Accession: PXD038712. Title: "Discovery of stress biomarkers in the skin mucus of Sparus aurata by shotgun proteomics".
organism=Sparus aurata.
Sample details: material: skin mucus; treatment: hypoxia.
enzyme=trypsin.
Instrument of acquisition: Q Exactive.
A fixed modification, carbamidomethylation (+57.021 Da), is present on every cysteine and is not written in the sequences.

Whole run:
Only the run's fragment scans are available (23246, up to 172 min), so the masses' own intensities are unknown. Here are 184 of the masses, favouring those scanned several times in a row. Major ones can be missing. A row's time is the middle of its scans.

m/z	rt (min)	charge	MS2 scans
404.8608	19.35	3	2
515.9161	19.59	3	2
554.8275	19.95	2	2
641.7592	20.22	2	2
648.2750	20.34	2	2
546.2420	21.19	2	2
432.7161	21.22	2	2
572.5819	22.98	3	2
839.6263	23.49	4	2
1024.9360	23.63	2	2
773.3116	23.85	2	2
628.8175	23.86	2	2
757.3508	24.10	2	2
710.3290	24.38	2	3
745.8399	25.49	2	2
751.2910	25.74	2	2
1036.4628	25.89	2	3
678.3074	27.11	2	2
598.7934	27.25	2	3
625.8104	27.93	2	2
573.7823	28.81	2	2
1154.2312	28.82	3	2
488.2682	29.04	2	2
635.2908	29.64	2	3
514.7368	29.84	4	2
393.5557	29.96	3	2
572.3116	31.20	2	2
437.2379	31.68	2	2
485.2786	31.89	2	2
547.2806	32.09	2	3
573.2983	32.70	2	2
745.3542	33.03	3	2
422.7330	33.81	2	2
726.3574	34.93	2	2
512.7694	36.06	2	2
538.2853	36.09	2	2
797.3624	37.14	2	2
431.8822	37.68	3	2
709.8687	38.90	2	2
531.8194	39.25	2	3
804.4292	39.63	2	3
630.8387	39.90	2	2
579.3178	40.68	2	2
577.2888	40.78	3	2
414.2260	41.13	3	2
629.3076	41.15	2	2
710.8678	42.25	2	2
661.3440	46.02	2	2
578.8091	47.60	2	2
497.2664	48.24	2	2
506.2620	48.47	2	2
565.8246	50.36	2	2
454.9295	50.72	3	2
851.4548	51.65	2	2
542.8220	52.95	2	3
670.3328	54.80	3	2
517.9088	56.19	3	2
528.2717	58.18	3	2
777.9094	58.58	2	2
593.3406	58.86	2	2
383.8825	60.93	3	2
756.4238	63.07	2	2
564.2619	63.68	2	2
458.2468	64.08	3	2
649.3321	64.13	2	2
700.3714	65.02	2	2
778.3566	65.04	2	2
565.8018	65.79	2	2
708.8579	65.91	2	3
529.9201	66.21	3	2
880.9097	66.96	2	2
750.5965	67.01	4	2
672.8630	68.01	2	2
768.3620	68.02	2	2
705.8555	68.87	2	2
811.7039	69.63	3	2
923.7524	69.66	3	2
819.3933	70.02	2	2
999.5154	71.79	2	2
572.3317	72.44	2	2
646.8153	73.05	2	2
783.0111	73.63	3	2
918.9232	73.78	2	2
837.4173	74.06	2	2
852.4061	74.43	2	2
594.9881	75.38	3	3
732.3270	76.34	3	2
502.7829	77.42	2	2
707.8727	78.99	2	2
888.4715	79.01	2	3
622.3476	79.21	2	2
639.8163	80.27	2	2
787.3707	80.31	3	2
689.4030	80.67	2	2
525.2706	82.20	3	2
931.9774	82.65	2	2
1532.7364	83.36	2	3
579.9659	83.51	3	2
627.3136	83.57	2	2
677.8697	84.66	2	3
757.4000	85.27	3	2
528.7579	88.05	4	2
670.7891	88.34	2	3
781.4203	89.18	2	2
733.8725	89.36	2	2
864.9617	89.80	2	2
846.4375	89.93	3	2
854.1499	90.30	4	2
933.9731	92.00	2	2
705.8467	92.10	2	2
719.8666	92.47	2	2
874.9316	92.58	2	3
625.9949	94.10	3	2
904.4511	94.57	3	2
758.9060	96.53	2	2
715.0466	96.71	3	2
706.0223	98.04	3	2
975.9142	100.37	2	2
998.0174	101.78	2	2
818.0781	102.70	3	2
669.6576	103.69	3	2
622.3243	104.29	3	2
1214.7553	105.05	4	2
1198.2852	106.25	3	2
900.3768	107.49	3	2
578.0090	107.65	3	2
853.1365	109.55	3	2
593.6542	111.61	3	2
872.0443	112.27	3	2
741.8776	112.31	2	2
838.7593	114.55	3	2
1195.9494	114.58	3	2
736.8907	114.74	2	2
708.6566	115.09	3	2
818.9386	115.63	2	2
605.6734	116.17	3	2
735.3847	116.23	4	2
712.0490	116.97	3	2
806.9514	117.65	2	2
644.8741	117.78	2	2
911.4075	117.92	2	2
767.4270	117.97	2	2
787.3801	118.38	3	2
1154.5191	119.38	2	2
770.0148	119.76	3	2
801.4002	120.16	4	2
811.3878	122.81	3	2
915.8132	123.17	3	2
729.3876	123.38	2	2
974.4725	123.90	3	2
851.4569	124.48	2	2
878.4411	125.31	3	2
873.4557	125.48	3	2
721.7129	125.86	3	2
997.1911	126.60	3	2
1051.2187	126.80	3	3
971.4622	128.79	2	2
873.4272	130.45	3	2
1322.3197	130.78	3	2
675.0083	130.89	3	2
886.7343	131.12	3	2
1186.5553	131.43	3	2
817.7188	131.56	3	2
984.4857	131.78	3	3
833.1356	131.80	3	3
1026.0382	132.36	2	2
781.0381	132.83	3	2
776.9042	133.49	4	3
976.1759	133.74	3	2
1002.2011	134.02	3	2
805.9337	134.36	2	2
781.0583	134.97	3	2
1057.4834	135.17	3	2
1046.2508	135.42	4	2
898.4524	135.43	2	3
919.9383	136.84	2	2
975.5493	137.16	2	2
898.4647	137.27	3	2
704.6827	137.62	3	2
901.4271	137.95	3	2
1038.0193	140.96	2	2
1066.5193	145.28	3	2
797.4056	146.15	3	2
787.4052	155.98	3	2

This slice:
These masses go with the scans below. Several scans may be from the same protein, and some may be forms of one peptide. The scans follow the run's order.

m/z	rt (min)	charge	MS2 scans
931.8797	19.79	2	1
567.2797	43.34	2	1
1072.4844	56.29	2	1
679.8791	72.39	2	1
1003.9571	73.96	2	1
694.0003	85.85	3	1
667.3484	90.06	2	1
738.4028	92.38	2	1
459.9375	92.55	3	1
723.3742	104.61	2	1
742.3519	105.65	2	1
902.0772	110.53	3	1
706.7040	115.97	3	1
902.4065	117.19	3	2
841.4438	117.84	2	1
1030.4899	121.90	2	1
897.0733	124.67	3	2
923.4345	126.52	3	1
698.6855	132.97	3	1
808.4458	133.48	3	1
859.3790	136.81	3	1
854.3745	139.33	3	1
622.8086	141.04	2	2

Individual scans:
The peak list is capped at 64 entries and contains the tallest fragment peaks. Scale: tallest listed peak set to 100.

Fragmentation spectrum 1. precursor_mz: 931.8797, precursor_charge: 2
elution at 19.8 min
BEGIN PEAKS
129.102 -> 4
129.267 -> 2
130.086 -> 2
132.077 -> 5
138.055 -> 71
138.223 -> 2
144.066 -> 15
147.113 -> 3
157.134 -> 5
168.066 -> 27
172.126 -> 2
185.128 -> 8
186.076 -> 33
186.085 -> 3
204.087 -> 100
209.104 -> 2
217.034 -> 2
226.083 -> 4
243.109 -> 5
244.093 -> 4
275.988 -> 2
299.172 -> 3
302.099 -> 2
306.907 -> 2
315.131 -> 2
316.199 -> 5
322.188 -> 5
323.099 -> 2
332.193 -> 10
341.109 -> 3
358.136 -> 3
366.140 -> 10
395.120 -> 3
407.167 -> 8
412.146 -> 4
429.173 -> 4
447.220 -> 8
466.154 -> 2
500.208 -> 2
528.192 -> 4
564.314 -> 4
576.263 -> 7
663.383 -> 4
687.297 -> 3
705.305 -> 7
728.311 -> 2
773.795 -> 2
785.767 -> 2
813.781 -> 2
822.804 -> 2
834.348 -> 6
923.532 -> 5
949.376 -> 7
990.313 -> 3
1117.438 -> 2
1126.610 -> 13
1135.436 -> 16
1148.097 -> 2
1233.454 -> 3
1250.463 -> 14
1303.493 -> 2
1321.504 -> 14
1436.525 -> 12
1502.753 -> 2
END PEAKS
Annotation: 1135.436 -> y10, 1250.463 -> y11, 1321.504 -> y12, 1436.525 -> y13, 332.193 -> y3, 185.128 -> b2, 447.220 -> y4, 949.376 -> y8, 576.263 -> y5, 705.305 -> y6, 834.348 -> y7, 157.134 -> a2, 429.173 -> int. ANQD, 129.102 -> y1-H2O, 244.093 -> int. ADG, 358.136 -> int. NQD, 299.172 -> b3, 687.297 -> y6-H2O, 147.113 -> y1, 1303.493 -> y12-H2O, 1117.438 -> y10-H2O, 773.795 -> y14-H2O²⁺, 302.099 -> int. DAD, 315.131 -> int. QDA, 130.086 -> y1-NH3
Peptide: IANQDADGEDEEEDGQK (0.99)

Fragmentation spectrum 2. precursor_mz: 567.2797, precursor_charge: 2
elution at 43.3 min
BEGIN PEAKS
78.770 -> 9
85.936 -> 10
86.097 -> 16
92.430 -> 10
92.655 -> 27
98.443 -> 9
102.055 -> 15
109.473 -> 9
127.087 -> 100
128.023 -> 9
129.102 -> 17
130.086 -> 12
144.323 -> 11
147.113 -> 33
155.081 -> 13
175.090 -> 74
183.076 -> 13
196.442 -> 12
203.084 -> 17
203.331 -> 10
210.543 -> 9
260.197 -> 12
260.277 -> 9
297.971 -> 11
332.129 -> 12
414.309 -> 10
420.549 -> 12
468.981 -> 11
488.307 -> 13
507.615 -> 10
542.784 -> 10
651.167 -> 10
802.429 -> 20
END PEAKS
Annotation: 175.090 -> a2, 147.113 -> y1, 802.429 -> y7, 129.102 -> y1-H2O, 203.084 -> b2, 86.097 -> imm. L/I, 102.055 -> imm. E, 488.307 -> y4, 130.086 -> y1-NH3, 332.129 -> b3, 260.197 -> y2
Peptide: AMEAQDDLIK (0.99)

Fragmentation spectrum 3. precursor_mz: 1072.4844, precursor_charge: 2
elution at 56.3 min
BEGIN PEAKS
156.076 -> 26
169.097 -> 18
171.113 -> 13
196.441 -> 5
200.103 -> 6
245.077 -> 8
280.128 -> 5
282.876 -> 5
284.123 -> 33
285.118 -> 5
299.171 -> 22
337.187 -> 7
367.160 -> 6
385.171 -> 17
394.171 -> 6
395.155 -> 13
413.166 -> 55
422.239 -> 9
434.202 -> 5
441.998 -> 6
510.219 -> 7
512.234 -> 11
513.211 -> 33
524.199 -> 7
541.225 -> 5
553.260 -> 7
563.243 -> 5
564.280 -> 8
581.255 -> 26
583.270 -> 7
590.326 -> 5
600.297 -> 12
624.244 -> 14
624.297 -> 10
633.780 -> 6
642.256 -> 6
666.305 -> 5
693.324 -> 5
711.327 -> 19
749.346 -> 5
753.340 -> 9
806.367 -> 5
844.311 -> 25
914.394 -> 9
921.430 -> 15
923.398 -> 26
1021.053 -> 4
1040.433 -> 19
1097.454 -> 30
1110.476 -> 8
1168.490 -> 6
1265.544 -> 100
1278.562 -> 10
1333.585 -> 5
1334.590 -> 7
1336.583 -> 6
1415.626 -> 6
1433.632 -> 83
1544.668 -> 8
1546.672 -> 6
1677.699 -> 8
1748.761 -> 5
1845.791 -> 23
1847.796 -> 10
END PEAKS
Annotation: 1265.544 -> y12, 1433.632 -> y14, 413.166 -> int. PADE, 284.123 -> int. PAD, 513.211 -> y4, 1097.454 -> y10, 156.076 -> y1, 923.398 -> y18²⁺, 581.255 -> int. PADEPA, 844.311 -> y7, 1845.791 -> y18, 299.171 -> b3, 1040.433 -> y9, 711.327 -> b7, 169.097 -> int. PA, 624.244 -> y5-H2O, 171.113 -> b2, 914.394 -> y18-H2O²⁺, 422.239 -> int. PAGPV, 1544.668 -> y15-H2O, 245.077 -> int. DE, 1677.699 -> y16, 564.280 -> b6-H2O, 337.187 -> int. PAPA, 510.219 -> int. PADEP, 1336.583 -> y13, 200.103 -> int. AQ, 1168.490 -> y11, 642.256 -> y5, 1415.626 -> y14-H2O, 693.324 -> b7-H2O, 285.118 -> y2
Peptide: VAQPADEPAPAGPVSDEPMEH (0.99)

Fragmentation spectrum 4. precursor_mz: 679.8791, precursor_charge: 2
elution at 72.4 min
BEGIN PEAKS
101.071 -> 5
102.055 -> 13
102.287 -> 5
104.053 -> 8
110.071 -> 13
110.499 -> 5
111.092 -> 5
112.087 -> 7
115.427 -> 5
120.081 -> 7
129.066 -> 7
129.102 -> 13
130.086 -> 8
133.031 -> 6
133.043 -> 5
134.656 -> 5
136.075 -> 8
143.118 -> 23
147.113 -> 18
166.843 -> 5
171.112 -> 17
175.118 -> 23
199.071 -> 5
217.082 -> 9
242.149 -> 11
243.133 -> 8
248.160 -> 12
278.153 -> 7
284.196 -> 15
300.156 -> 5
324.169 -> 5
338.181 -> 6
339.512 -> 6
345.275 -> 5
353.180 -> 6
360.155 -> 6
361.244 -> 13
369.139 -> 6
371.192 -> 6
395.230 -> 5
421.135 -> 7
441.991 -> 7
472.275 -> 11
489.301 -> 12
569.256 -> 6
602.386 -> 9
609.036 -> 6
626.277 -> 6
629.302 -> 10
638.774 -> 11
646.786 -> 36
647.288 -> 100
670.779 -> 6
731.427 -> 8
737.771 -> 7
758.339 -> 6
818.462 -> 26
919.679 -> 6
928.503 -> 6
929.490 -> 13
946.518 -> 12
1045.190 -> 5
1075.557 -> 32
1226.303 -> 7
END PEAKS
Annotation: 1075.557 -> y9, 818.462 -> y7, 143.118 -> a2, 147.113 -> y1, 171.112 -> b2, 284.196 -> b3, 361.244 -> y3, 129.102 -> y1-H2O, 102.055 -> imm. E, 929.490 -> y8-NH3, 946.518 -> y8, 489.301 -> y4, 248.160 -> y2, 472.275 -> y4-NH3, 602.386 -> y5, 130.086 -> y1-NH3, 731.427 -> y6, 371.192 -> int. IEQ, 353.180 -> int. IEQ-H2O, 928.503 -> y8-H2O, 300.156 -> int. GIE, 101.071 -> imm. Q, 395.230 -> b4-H2O
Peptide: LGIEQSELQITK (0.99)

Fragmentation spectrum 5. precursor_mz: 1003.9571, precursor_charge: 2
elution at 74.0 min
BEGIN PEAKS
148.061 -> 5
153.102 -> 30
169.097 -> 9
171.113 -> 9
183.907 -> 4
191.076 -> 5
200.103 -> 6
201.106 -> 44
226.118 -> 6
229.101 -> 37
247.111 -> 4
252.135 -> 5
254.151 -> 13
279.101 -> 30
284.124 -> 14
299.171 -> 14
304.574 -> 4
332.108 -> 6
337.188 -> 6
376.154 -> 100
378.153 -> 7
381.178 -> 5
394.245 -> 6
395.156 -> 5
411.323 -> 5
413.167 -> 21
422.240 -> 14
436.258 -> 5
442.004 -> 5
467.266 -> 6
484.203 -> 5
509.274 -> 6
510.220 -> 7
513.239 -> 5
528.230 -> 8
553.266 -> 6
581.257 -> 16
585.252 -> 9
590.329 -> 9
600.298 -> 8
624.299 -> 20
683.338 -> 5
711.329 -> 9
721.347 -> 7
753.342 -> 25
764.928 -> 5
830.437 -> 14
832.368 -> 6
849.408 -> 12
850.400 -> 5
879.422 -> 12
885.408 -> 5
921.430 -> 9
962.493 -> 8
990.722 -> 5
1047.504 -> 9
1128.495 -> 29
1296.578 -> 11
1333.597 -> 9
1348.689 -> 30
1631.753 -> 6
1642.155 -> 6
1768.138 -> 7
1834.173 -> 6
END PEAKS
Relative to scan 3, the neutral mass is about 137.05 Da lighter. Shared peaks include scan 3's b2, b3 and b7. Shifted by that mass: that scan's y2 to 148.061 (y1 here), y4 to 376.154 (y3 here), y12 to 1128.495 (y11 here), y14 to 1296.578 (y13 here).
Annotation: 376.154 -> y3, 279.101 -> y2, 153.102 -> b2-H2O, 1128.495 -> y11, 413.167 -> int. PADE, 581.257 -> int. PADEPA, 422.240 -> int. PAGPV, 284.124 -> int. PAD, 299.171 -> b3, 254.151 -> int. GPV, 879.422 -> b9, 1296.578 -> y13, 1047.504 -> b11, 711.329 -> b7, 171.113 -> b2, 528.230 -> int. PVSDE, 510.220 -> int. PADEP, 337.188 -> int. PAPA, 467.266 -> b5, 509.274 -> int. PAGPVS, 332.108 -> int. SDE, 226.118 -> int. PAG, 1631.753 -> b17, 683.338 -> a7, 148.061 -> y1
Peptide: VAQPADEPAPAGPVSDEPME (0.90)

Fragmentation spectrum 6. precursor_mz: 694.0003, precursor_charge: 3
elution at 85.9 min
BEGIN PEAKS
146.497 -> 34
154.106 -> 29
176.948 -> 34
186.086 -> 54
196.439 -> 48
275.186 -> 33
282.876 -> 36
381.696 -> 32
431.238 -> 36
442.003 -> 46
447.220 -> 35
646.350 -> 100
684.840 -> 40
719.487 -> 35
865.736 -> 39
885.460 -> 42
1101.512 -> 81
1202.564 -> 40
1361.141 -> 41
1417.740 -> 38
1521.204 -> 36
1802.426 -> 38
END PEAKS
Annotation: 1101.512 -> y9, 186.086 -> b2, 1202.564 -> y10, 431.238 -> y3
Peptide: GQLSTYDITPEETVDHFK (0.60) or other (0.40)

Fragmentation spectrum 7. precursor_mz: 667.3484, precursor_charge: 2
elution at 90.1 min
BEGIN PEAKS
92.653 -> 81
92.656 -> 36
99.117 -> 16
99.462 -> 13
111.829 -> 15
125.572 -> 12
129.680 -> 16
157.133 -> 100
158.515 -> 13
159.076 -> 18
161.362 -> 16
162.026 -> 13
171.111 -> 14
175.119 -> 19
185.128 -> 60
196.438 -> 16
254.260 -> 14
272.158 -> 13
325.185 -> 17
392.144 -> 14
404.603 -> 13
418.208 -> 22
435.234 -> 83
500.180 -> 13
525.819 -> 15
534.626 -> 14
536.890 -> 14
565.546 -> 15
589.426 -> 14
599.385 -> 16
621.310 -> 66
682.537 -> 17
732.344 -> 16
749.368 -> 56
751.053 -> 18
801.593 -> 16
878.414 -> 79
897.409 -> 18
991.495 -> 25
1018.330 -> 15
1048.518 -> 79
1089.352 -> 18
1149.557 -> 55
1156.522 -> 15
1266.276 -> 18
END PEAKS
Annotation: 157.133 -> a2, 435.234 -> y3, 1048.518 -> y8, 878.414 -> y6, 621.310 -> y4, 185.128 -> b2, 749.368 -> y5, 1149.557 -> y9, 991.495 -> y7, 418.208 -> y3-NH3, 175.119 -> y1, 159.076 -> int. TG, 325.185 -> b4-H2O, 732.344 -> y5-NH3, 171.111 -> int. GI, 272.158 -> int. LTG
Peptide: ALTGIEQWPYR (0.99)

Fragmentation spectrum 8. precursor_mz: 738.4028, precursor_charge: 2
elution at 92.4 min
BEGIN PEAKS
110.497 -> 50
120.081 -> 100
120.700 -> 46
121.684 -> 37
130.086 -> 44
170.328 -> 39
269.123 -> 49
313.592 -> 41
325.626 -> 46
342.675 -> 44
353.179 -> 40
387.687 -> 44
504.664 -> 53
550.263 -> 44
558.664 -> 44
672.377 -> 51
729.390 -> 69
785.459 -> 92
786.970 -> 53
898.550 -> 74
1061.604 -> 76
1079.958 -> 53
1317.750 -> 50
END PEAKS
Annotation: 785.459 -> y8, 1061.604 -> y10, 898.550 -> y9, 729.390 -> prec-H2O²⁺, 672.377 -> y7, 269.123 -> b3-H2O
Peptide: QGTQYLLQAAGLGR (0.90)

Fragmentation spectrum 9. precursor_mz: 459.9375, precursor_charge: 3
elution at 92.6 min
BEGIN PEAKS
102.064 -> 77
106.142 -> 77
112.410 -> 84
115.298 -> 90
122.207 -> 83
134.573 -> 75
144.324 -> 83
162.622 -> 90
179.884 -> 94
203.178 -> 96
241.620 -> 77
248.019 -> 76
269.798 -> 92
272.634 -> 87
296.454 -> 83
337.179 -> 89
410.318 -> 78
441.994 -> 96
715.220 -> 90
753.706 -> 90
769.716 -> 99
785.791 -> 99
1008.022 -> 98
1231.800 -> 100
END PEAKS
Annotation: 337.179 -> y6²⁺
Peptide: KGLRLHDNPSLK (0.45) or other (0.55)

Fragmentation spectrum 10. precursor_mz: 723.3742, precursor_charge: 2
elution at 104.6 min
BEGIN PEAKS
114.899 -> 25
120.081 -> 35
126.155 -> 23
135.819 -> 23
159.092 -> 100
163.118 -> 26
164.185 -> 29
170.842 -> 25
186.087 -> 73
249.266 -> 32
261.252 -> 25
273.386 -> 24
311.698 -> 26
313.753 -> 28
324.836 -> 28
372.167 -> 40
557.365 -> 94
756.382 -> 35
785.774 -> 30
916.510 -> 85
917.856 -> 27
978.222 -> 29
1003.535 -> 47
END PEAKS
Annotation: 159.092 -> imm. W, 557.365 -> y5, 916.510 -> y8, 186.087 -> b2, 1003.535 -> y9, 372.167 -> b3, 120.081 -> imm. F
Peptide: GQWASPFDPVLTK (0.90)

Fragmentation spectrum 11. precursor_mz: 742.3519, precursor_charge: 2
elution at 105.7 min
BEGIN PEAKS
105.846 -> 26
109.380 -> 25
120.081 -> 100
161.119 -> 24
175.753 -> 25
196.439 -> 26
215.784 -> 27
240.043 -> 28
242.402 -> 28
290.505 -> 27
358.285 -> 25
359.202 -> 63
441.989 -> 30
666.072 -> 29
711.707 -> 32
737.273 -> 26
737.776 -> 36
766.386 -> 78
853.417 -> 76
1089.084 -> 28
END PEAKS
Annotation: 120.081 -> imm. F, 766.386 -> y6, 853.417 -> y7, 359.202 -> y3
Peptide: [+42.0106]-AFNQQSPFYSPR (0.90)

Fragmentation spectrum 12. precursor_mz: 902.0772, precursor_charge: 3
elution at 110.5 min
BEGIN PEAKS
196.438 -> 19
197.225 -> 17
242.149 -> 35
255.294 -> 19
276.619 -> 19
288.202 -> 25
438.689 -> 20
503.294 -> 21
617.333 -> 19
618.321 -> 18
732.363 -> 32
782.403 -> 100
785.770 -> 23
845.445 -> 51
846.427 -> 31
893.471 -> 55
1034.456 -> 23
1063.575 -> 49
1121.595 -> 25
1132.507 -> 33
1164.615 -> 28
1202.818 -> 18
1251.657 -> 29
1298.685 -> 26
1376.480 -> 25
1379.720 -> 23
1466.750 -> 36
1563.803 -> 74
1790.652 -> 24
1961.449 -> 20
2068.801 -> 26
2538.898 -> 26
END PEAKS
Annotation: 845.445 -> y8, 732.363 -> y7, 1121.595 -> y10, 503.294 -> y5, 617.333 -> y6
Peptide: NPFQQNM[+15.9949]LSMSECYILDNGGNKK (0.45) or NPFQQNMLSM[+15.9949]SECYILDNGGNKK (0.15) or other (0.40)
Positional isomers that this scan does not fully resolve.
Probable second peptide in the scan: AAVPSGASTGIYEALELR/2 at m/z 902.98, with 242.149 -> b3, 288.202 -> y2, 893.471 -> y7, 1063.575 -> y9, 1251.657 -> y11, 1379.720 -> y13, 1466.750 -> y14, 1563.803 -> y15

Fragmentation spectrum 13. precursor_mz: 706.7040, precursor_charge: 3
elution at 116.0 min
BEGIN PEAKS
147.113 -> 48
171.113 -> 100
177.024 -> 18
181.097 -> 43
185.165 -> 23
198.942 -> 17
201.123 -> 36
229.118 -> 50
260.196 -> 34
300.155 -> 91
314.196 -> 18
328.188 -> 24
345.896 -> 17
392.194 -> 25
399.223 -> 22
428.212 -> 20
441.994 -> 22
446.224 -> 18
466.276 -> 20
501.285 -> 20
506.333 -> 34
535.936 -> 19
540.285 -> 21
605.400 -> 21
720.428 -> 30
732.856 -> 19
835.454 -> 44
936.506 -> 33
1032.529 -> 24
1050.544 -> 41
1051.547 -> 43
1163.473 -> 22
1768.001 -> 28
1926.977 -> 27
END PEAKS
Annotation: 171.113 -> b2, 300.155 -> b3, 229.118 -> int. VE, 147.113 -> y1, 835.454 -> y7, 1051.547 -> y9+i, 1050.544 -> y9, 201.123 -> int. VE-CO, 260.196 -> y2, 506.333 -> y4, 936.506 -> y8, 720.428 -> y6, 328.188 -> int. VEV, 1032.529 -> y9-H2O, 399.223 -> b4, 605.400 -> y5, 428.212 -> int. PTASA
Peptide: AVEVEPTASALNTN[+0.9840]DVFVLK (0.99)

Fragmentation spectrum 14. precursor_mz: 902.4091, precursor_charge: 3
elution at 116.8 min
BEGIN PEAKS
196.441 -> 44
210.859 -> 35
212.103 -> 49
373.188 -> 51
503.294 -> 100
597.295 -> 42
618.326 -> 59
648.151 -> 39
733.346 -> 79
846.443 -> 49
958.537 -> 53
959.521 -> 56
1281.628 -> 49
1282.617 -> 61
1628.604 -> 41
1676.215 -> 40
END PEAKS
Annotation: 503.294 -> y5, 733.346 -> y7, 1282.617 -> y11, 618.326 -> y6, 959.521 -> y9, 373.188 -> int. PFQ, 846.443 -> y8, 212.103 -> b2
Peptide: NPFQQNMLSM[+15.9949]SECYILDN[+0.9840]GGNKK (0.45) or NPFQQNM[+15.9949]LSMSECYILDN[+0.9840]GGNKK (0.45)
Positional isomers that this scan does not fully resolve.

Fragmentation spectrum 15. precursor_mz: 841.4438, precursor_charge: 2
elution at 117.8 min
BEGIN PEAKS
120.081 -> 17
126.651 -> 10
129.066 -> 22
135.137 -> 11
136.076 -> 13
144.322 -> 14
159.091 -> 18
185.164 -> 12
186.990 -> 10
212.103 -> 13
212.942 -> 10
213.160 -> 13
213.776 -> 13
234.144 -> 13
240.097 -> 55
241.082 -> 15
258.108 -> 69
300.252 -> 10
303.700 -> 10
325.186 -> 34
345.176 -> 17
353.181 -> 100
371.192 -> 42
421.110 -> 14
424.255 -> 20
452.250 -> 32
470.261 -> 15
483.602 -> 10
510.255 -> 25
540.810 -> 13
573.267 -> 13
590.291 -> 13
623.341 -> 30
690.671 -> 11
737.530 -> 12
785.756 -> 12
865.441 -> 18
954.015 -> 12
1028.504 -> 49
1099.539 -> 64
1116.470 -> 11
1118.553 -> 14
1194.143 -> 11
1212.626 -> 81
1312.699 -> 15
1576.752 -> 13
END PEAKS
Annotation: 353.181 -> b3-H2O, 1212.626 -> y10, 258.108 -> b2, 1099.539 -> y9, 240.097 -> b2-H2O, 1028.504 -> y8, 371.192 -> b3, 452.250 -> b4-H2O, 623.341 -> y5, 510.255 -> y4, 865.441 -> y7, 345.176 -> y3-H2O, 120.081 -> imm. F, 470.261 -> b4, 241.082 -> b2-NH3, 136.076 -> imm. Y, 234.144 -> y2, 213.160 -> int. LV, 185.164 -> int. LV-CO
Peptide: EQLVIAYNQLFESK (0.99)

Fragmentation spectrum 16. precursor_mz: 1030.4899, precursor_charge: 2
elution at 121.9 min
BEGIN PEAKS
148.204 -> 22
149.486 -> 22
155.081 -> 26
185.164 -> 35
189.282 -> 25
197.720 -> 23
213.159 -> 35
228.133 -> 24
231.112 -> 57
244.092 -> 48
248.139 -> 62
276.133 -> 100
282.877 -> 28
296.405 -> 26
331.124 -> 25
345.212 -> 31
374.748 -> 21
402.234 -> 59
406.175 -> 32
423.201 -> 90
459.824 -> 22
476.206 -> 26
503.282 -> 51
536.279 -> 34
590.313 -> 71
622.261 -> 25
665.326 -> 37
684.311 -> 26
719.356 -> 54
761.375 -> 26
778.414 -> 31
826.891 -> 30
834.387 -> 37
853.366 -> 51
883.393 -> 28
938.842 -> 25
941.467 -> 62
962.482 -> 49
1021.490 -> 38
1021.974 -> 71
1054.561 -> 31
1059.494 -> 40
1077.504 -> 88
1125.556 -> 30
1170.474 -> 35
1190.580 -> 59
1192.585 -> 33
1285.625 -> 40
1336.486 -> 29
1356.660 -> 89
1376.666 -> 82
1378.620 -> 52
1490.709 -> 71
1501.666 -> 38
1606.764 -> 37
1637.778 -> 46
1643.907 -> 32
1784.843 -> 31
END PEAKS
Annotation: 276.133 -> b2, 423.201 -> b3, 1077.504 -> y10, 1376.666 -> y12, 1490.709 -> y13, 590.313 -> y6, 1021.974 -> prec-NH3²⁺, 248.139 -> a2, 1190.580 -> y11, 402.234 -> y4, 719.356 -> y7, 503.282 -> y5, 853.366 -> b6-NH3, 962.482 -> y9, 1637.778 -> y14, 1059.494 -> y10-H2O, 1021.490 -> prec-H2O²⁺, 834.387 -> y8, 406.175 -> b3-NH3, 345.212 -> y3, 1784.843 -> y15, 155.081 -> int. GP, 684.311 -> b5
Peptide: QFFFNWLDKDESTGPTK (0.99)

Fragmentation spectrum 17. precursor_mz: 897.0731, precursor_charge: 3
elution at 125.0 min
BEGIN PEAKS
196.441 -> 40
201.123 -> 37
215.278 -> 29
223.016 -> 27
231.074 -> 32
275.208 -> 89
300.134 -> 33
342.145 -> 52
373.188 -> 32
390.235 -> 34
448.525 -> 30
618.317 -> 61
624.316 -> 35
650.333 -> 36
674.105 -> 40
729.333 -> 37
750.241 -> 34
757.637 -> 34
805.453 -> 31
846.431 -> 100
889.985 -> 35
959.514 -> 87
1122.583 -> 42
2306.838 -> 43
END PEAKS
Annotation: 846.431 -> y8, 275.208 -> y2, 959.514 -> y9, 618.317 -> y6, 342.145 -> b3-NH3, 1122.583 -> y10, 201.123 -> int. LS, 729.333 -> b6, 390.235 -> y3, 373.188 -> int. PFQ
Peptide: NPFQQNMLSMSECYILDNGGN[+0.9840]KK (0.65) or NPFQQNMLSMSECYILDN[+0.9840]GGNKK (0.15) or other (0.20)
Positional isomers that this scan does not fully resolve.

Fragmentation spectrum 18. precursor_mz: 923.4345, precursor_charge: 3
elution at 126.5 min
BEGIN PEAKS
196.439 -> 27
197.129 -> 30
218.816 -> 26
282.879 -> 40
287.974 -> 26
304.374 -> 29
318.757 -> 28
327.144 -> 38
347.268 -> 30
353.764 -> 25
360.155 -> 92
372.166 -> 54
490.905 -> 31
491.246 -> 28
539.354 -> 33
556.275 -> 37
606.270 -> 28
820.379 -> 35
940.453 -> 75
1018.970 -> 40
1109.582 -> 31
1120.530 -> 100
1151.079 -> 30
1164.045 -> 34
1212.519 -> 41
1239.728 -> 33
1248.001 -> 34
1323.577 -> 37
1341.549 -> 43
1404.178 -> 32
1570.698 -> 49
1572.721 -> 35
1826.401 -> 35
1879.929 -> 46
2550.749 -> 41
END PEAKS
Annotation: 360.155 -> int. PFD, 940.453 -> y16²⁺, 372.166 -> b3, 1570.698 -> y13, 1879.929 -> y16, 1341.549 -> y11, 1212.519 -> y10, 556.275 -> int. PFDPV, 539.354 -> int. PVLTK, 606.270 -> y5, 491.246 -> y4
Peptide: GQWASPFDPVLTKEDMFNVDENTK (0.90)

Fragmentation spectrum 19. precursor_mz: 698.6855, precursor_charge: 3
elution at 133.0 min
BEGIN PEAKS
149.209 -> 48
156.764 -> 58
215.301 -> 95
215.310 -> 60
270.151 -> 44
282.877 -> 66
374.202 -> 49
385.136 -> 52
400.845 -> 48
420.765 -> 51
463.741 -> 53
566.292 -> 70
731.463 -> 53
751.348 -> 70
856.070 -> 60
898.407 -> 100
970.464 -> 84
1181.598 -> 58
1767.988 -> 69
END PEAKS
Annotation: 898.407 -> y8, 970.464 -> b8, 566.292 -> b5, 751.348 -> y7
Peptide: LTDHVFEQILFSSSDDLK (0.60) or other (0.40)

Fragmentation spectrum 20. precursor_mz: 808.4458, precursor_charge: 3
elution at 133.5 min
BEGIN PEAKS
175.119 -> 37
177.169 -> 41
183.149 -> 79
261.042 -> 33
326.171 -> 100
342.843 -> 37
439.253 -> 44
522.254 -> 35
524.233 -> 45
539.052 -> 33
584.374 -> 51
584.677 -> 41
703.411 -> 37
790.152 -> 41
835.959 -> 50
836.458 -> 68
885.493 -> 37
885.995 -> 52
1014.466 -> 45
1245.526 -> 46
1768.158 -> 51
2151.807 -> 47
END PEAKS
Annotation: none made
Peptide: no reliable match

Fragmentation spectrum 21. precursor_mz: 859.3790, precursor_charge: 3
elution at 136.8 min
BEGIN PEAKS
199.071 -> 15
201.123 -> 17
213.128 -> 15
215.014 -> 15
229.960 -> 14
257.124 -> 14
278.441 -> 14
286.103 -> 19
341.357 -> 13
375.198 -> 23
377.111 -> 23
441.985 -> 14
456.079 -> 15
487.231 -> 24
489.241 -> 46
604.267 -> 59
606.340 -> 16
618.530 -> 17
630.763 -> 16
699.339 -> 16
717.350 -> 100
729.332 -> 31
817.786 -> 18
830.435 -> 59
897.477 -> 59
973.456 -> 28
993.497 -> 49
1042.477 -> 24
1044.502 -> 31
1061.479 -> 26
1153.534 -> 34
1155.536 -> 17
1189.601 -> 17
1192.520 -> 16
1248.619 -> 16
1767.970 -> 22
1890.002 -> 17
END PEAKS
Annotation: 717.350 -> y7, 830.435 -> y8, 604.267 -> y6, 993.497 -> y9, 489.241 -> y5, 1153.534 -> y10, 729.332 -> b6, 973.456 -> b8, 1042.477 -> b9-H2O, 487.231 -> b4, 377.111 -> int. SEC, 375.198 -> y4, 201.123 -> int. LS, 699.339 -> y7-H2O, 257.124 -> int. QQ
Peptide: NPFQQNMLSM[+15.9949]SECYILDNGGNK (0.85) or other (0.15)

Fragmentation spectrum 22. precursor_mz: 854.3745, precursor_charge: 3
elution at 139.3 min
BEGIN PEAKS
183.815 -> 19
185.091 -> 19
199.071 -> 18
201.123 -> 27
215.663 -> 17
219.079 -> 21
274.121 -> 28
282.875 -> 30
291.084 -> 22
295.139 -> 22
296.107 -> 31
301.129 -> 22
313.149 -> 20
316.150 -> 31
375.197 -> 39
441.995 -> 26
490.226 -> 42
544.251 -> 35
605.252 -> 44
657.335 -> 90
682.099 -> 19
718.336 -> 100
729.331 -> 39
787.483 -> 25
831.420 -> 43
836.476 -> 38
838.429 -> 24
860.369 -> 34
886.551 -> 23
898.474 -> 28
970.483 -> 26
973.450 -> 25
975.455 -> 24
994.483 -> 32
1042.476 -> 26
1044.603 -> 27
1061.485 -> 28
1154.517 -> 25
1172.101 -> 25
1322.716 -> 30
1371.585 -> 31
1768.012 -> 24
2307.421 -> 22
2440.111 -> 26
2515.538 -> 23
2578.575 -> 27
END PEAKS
Against scan 21, this peptide measures about 15.01 Da lighter. The peaks in common include scan 21's b6, b8 and y4.
Annotation: 718.336 -> y7, 605.252 -> y6, 831.420 -> y8, 490.226 -> y5, 375.197 -> y4, 729.331 -> b6, 860.369 -> b7, 994.483 -> y9, 1042.476 -> b9-H2O, 1154.517 -> y10, 973.450 -> b8
Peptide: NPFQQNMLSMSECYILDN[+0.9840]GGNK (0.90)

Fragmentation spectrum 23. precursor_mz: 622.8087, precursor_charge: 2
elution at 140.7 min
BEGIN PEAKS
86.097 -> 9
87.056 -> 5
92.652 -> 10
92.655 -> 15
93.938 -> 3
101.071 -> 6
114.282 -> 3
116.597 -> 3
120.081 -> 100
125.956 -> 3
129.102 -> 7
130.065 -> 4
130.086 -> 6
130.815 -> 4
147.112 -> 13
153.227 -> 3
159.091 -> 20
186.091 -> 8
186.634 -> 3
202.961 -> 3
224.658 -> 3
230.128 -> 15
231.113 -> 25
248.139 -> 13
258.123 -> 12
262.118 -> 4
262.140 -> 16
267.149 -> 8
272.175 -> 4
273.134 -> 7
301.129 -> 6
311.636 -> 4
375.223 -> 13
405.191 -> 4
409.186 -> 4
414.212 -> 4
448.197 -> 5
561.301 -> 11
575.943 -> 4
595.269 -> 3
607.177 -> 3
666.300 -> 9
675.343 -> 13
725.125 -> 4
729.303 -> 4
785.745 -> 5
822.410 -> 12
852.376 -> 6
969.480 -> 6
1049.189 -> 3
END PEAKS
Relative to scan 16, this peptide measures about 815.36 Da lighter. Shifted by that mass: scan 16's y10 to 262.140 (y2 here), y11 to 375.223 (y3 here), y12 to 561.301 (y4 here), y13 to 675.343 (y5 here), y14 to 822.410 (y6 here).
Annotation: 120.081 -> imm. F, 159.091 -> imm. W, 262.140 -> y2, 375.223 -> y3, 248.139 -> a2, 675.343 -> y5, 147.112 -> y1, 822.410 -> y6, 258.123 -> b2-H2O, 561.301 -> y4, 86.097 -> imm. L/I, 666.300 -> b5-H2O, 273.134 -> int. NW-CO, 129.102 -> y1-H2O, 969.480 -> y7, 101.071 -> a1, 301.129 -> int. NW, 130.086 -> y1-NH3, 852.376 -> b6-H2O, 448.197 -> int. FNW, 87.056 -> imm. N, 414.212 -> int. NWL, 405.191 -> b3-H2O, 262.118 -> int. FN, 409.186 -> int. FFN, 595.269 -> int. FFNW
Peptide: QFFFNWLDK (0.99)

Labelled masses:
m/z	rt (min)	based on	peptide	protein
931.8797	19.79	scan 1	IANQDADGEDEEEDGQK	CC2D1A
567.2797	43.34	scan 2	AMEAQDDLIK	EZR
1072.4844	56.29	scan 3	VAQPADEPAPAGPVSDEPMEH	PSMA1
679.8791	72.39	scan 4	LGIEQSELQITK	HD domain-containing protein (A0A671W541)
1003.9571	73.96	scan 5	VAQPADEPAPAGPVSDEPME	PSMA1
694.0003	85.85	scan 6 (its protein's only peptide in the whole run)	GQLSTYDITPEETVDHFK (uncertain)	ISG15 ubiquitin like modifier (A0A671XAL2), if the peptide is right (rests on one peptide)
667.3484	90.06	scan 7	ALTGIEQWPYR	CCT3
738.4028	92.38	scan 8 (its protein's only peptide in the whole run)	QGTQYLLQAAGLGR	SLC12A2 (rests on one peptide)
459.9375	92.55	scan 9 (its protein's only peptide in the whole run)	KGLRLHDNPSLK (only a guess)	CRY1, if the peptide is right (rests on one peptide)
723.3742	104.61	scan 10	GQWASPFDPVLTK	Thyroxine-binding globulin (A0A671VW10)
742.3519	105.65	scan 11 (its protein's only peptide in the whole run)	[+42.0106]-AFNQQSPFYSPR	Galectin (A0A671VTX0) (rests on one peptide)
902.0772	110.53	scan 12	NPFQQNM[+15.9949]LSMSECYILDNGGNKK (only a guess)	scinla, if the peptide is right
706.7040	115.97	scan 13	AVEVEPTASALNTN[+0.9840]DVFVLK	scinla
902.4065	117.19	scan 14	NPFQQNMLSM[+15.9949]SECYILDN[+0.9840]GGNKK (site uncertain)	scinla
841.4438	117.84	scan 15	EQLVIAYNQLFESK	FKBP3
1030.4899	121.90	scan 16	QFFFNWLDKDESTGPTK	scinla
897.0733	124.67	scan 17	NPFQQNMLSMSECYILDNGGN[+0.9840]KK (uncertain)	scinla, if the peptide is right
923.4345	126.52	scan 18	GQWASPFDPVLTKEDMFNVDENTK	Thyroxine-binding globulin (A0A671VW10)
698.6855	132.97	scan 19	LTDHVFEQILFSSSDDLK (uncertain)	HD domain-containing protein (A0A671W541), if the peptide is right
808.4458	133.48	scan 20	unknown	-
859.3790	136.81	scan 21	NPFQQNMLSM[+15.9949]SECYILDNGGNK	scinla
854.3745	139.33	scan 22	NPFQQNMLSMSECYILDN[+0.9840]GGNK	scinla
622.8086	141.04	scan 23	QFFFNWLDK	scinla

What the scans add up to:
- Scans 3 and 5: 2 peptides of Proteasome subunit alpha type (PSMA1, A0A671YN64). These scans cover residues 248-268 of its 268 residues.
- Scans 10 and 18: 2 peptides of Thyroxine-binding globulin (LOC115581111, A0A671VW10). These scans cover residues 212-235 of its 414 residues.
- Scans 13, 14, 16, 21, 22 and 23: 5 peptides of Scinderin like a (scinla, A0A671V0U3). These scans cover residues 248-270, 319-335 and 506-525 of its 716 residues. Scans 12 and 17 may belong here too.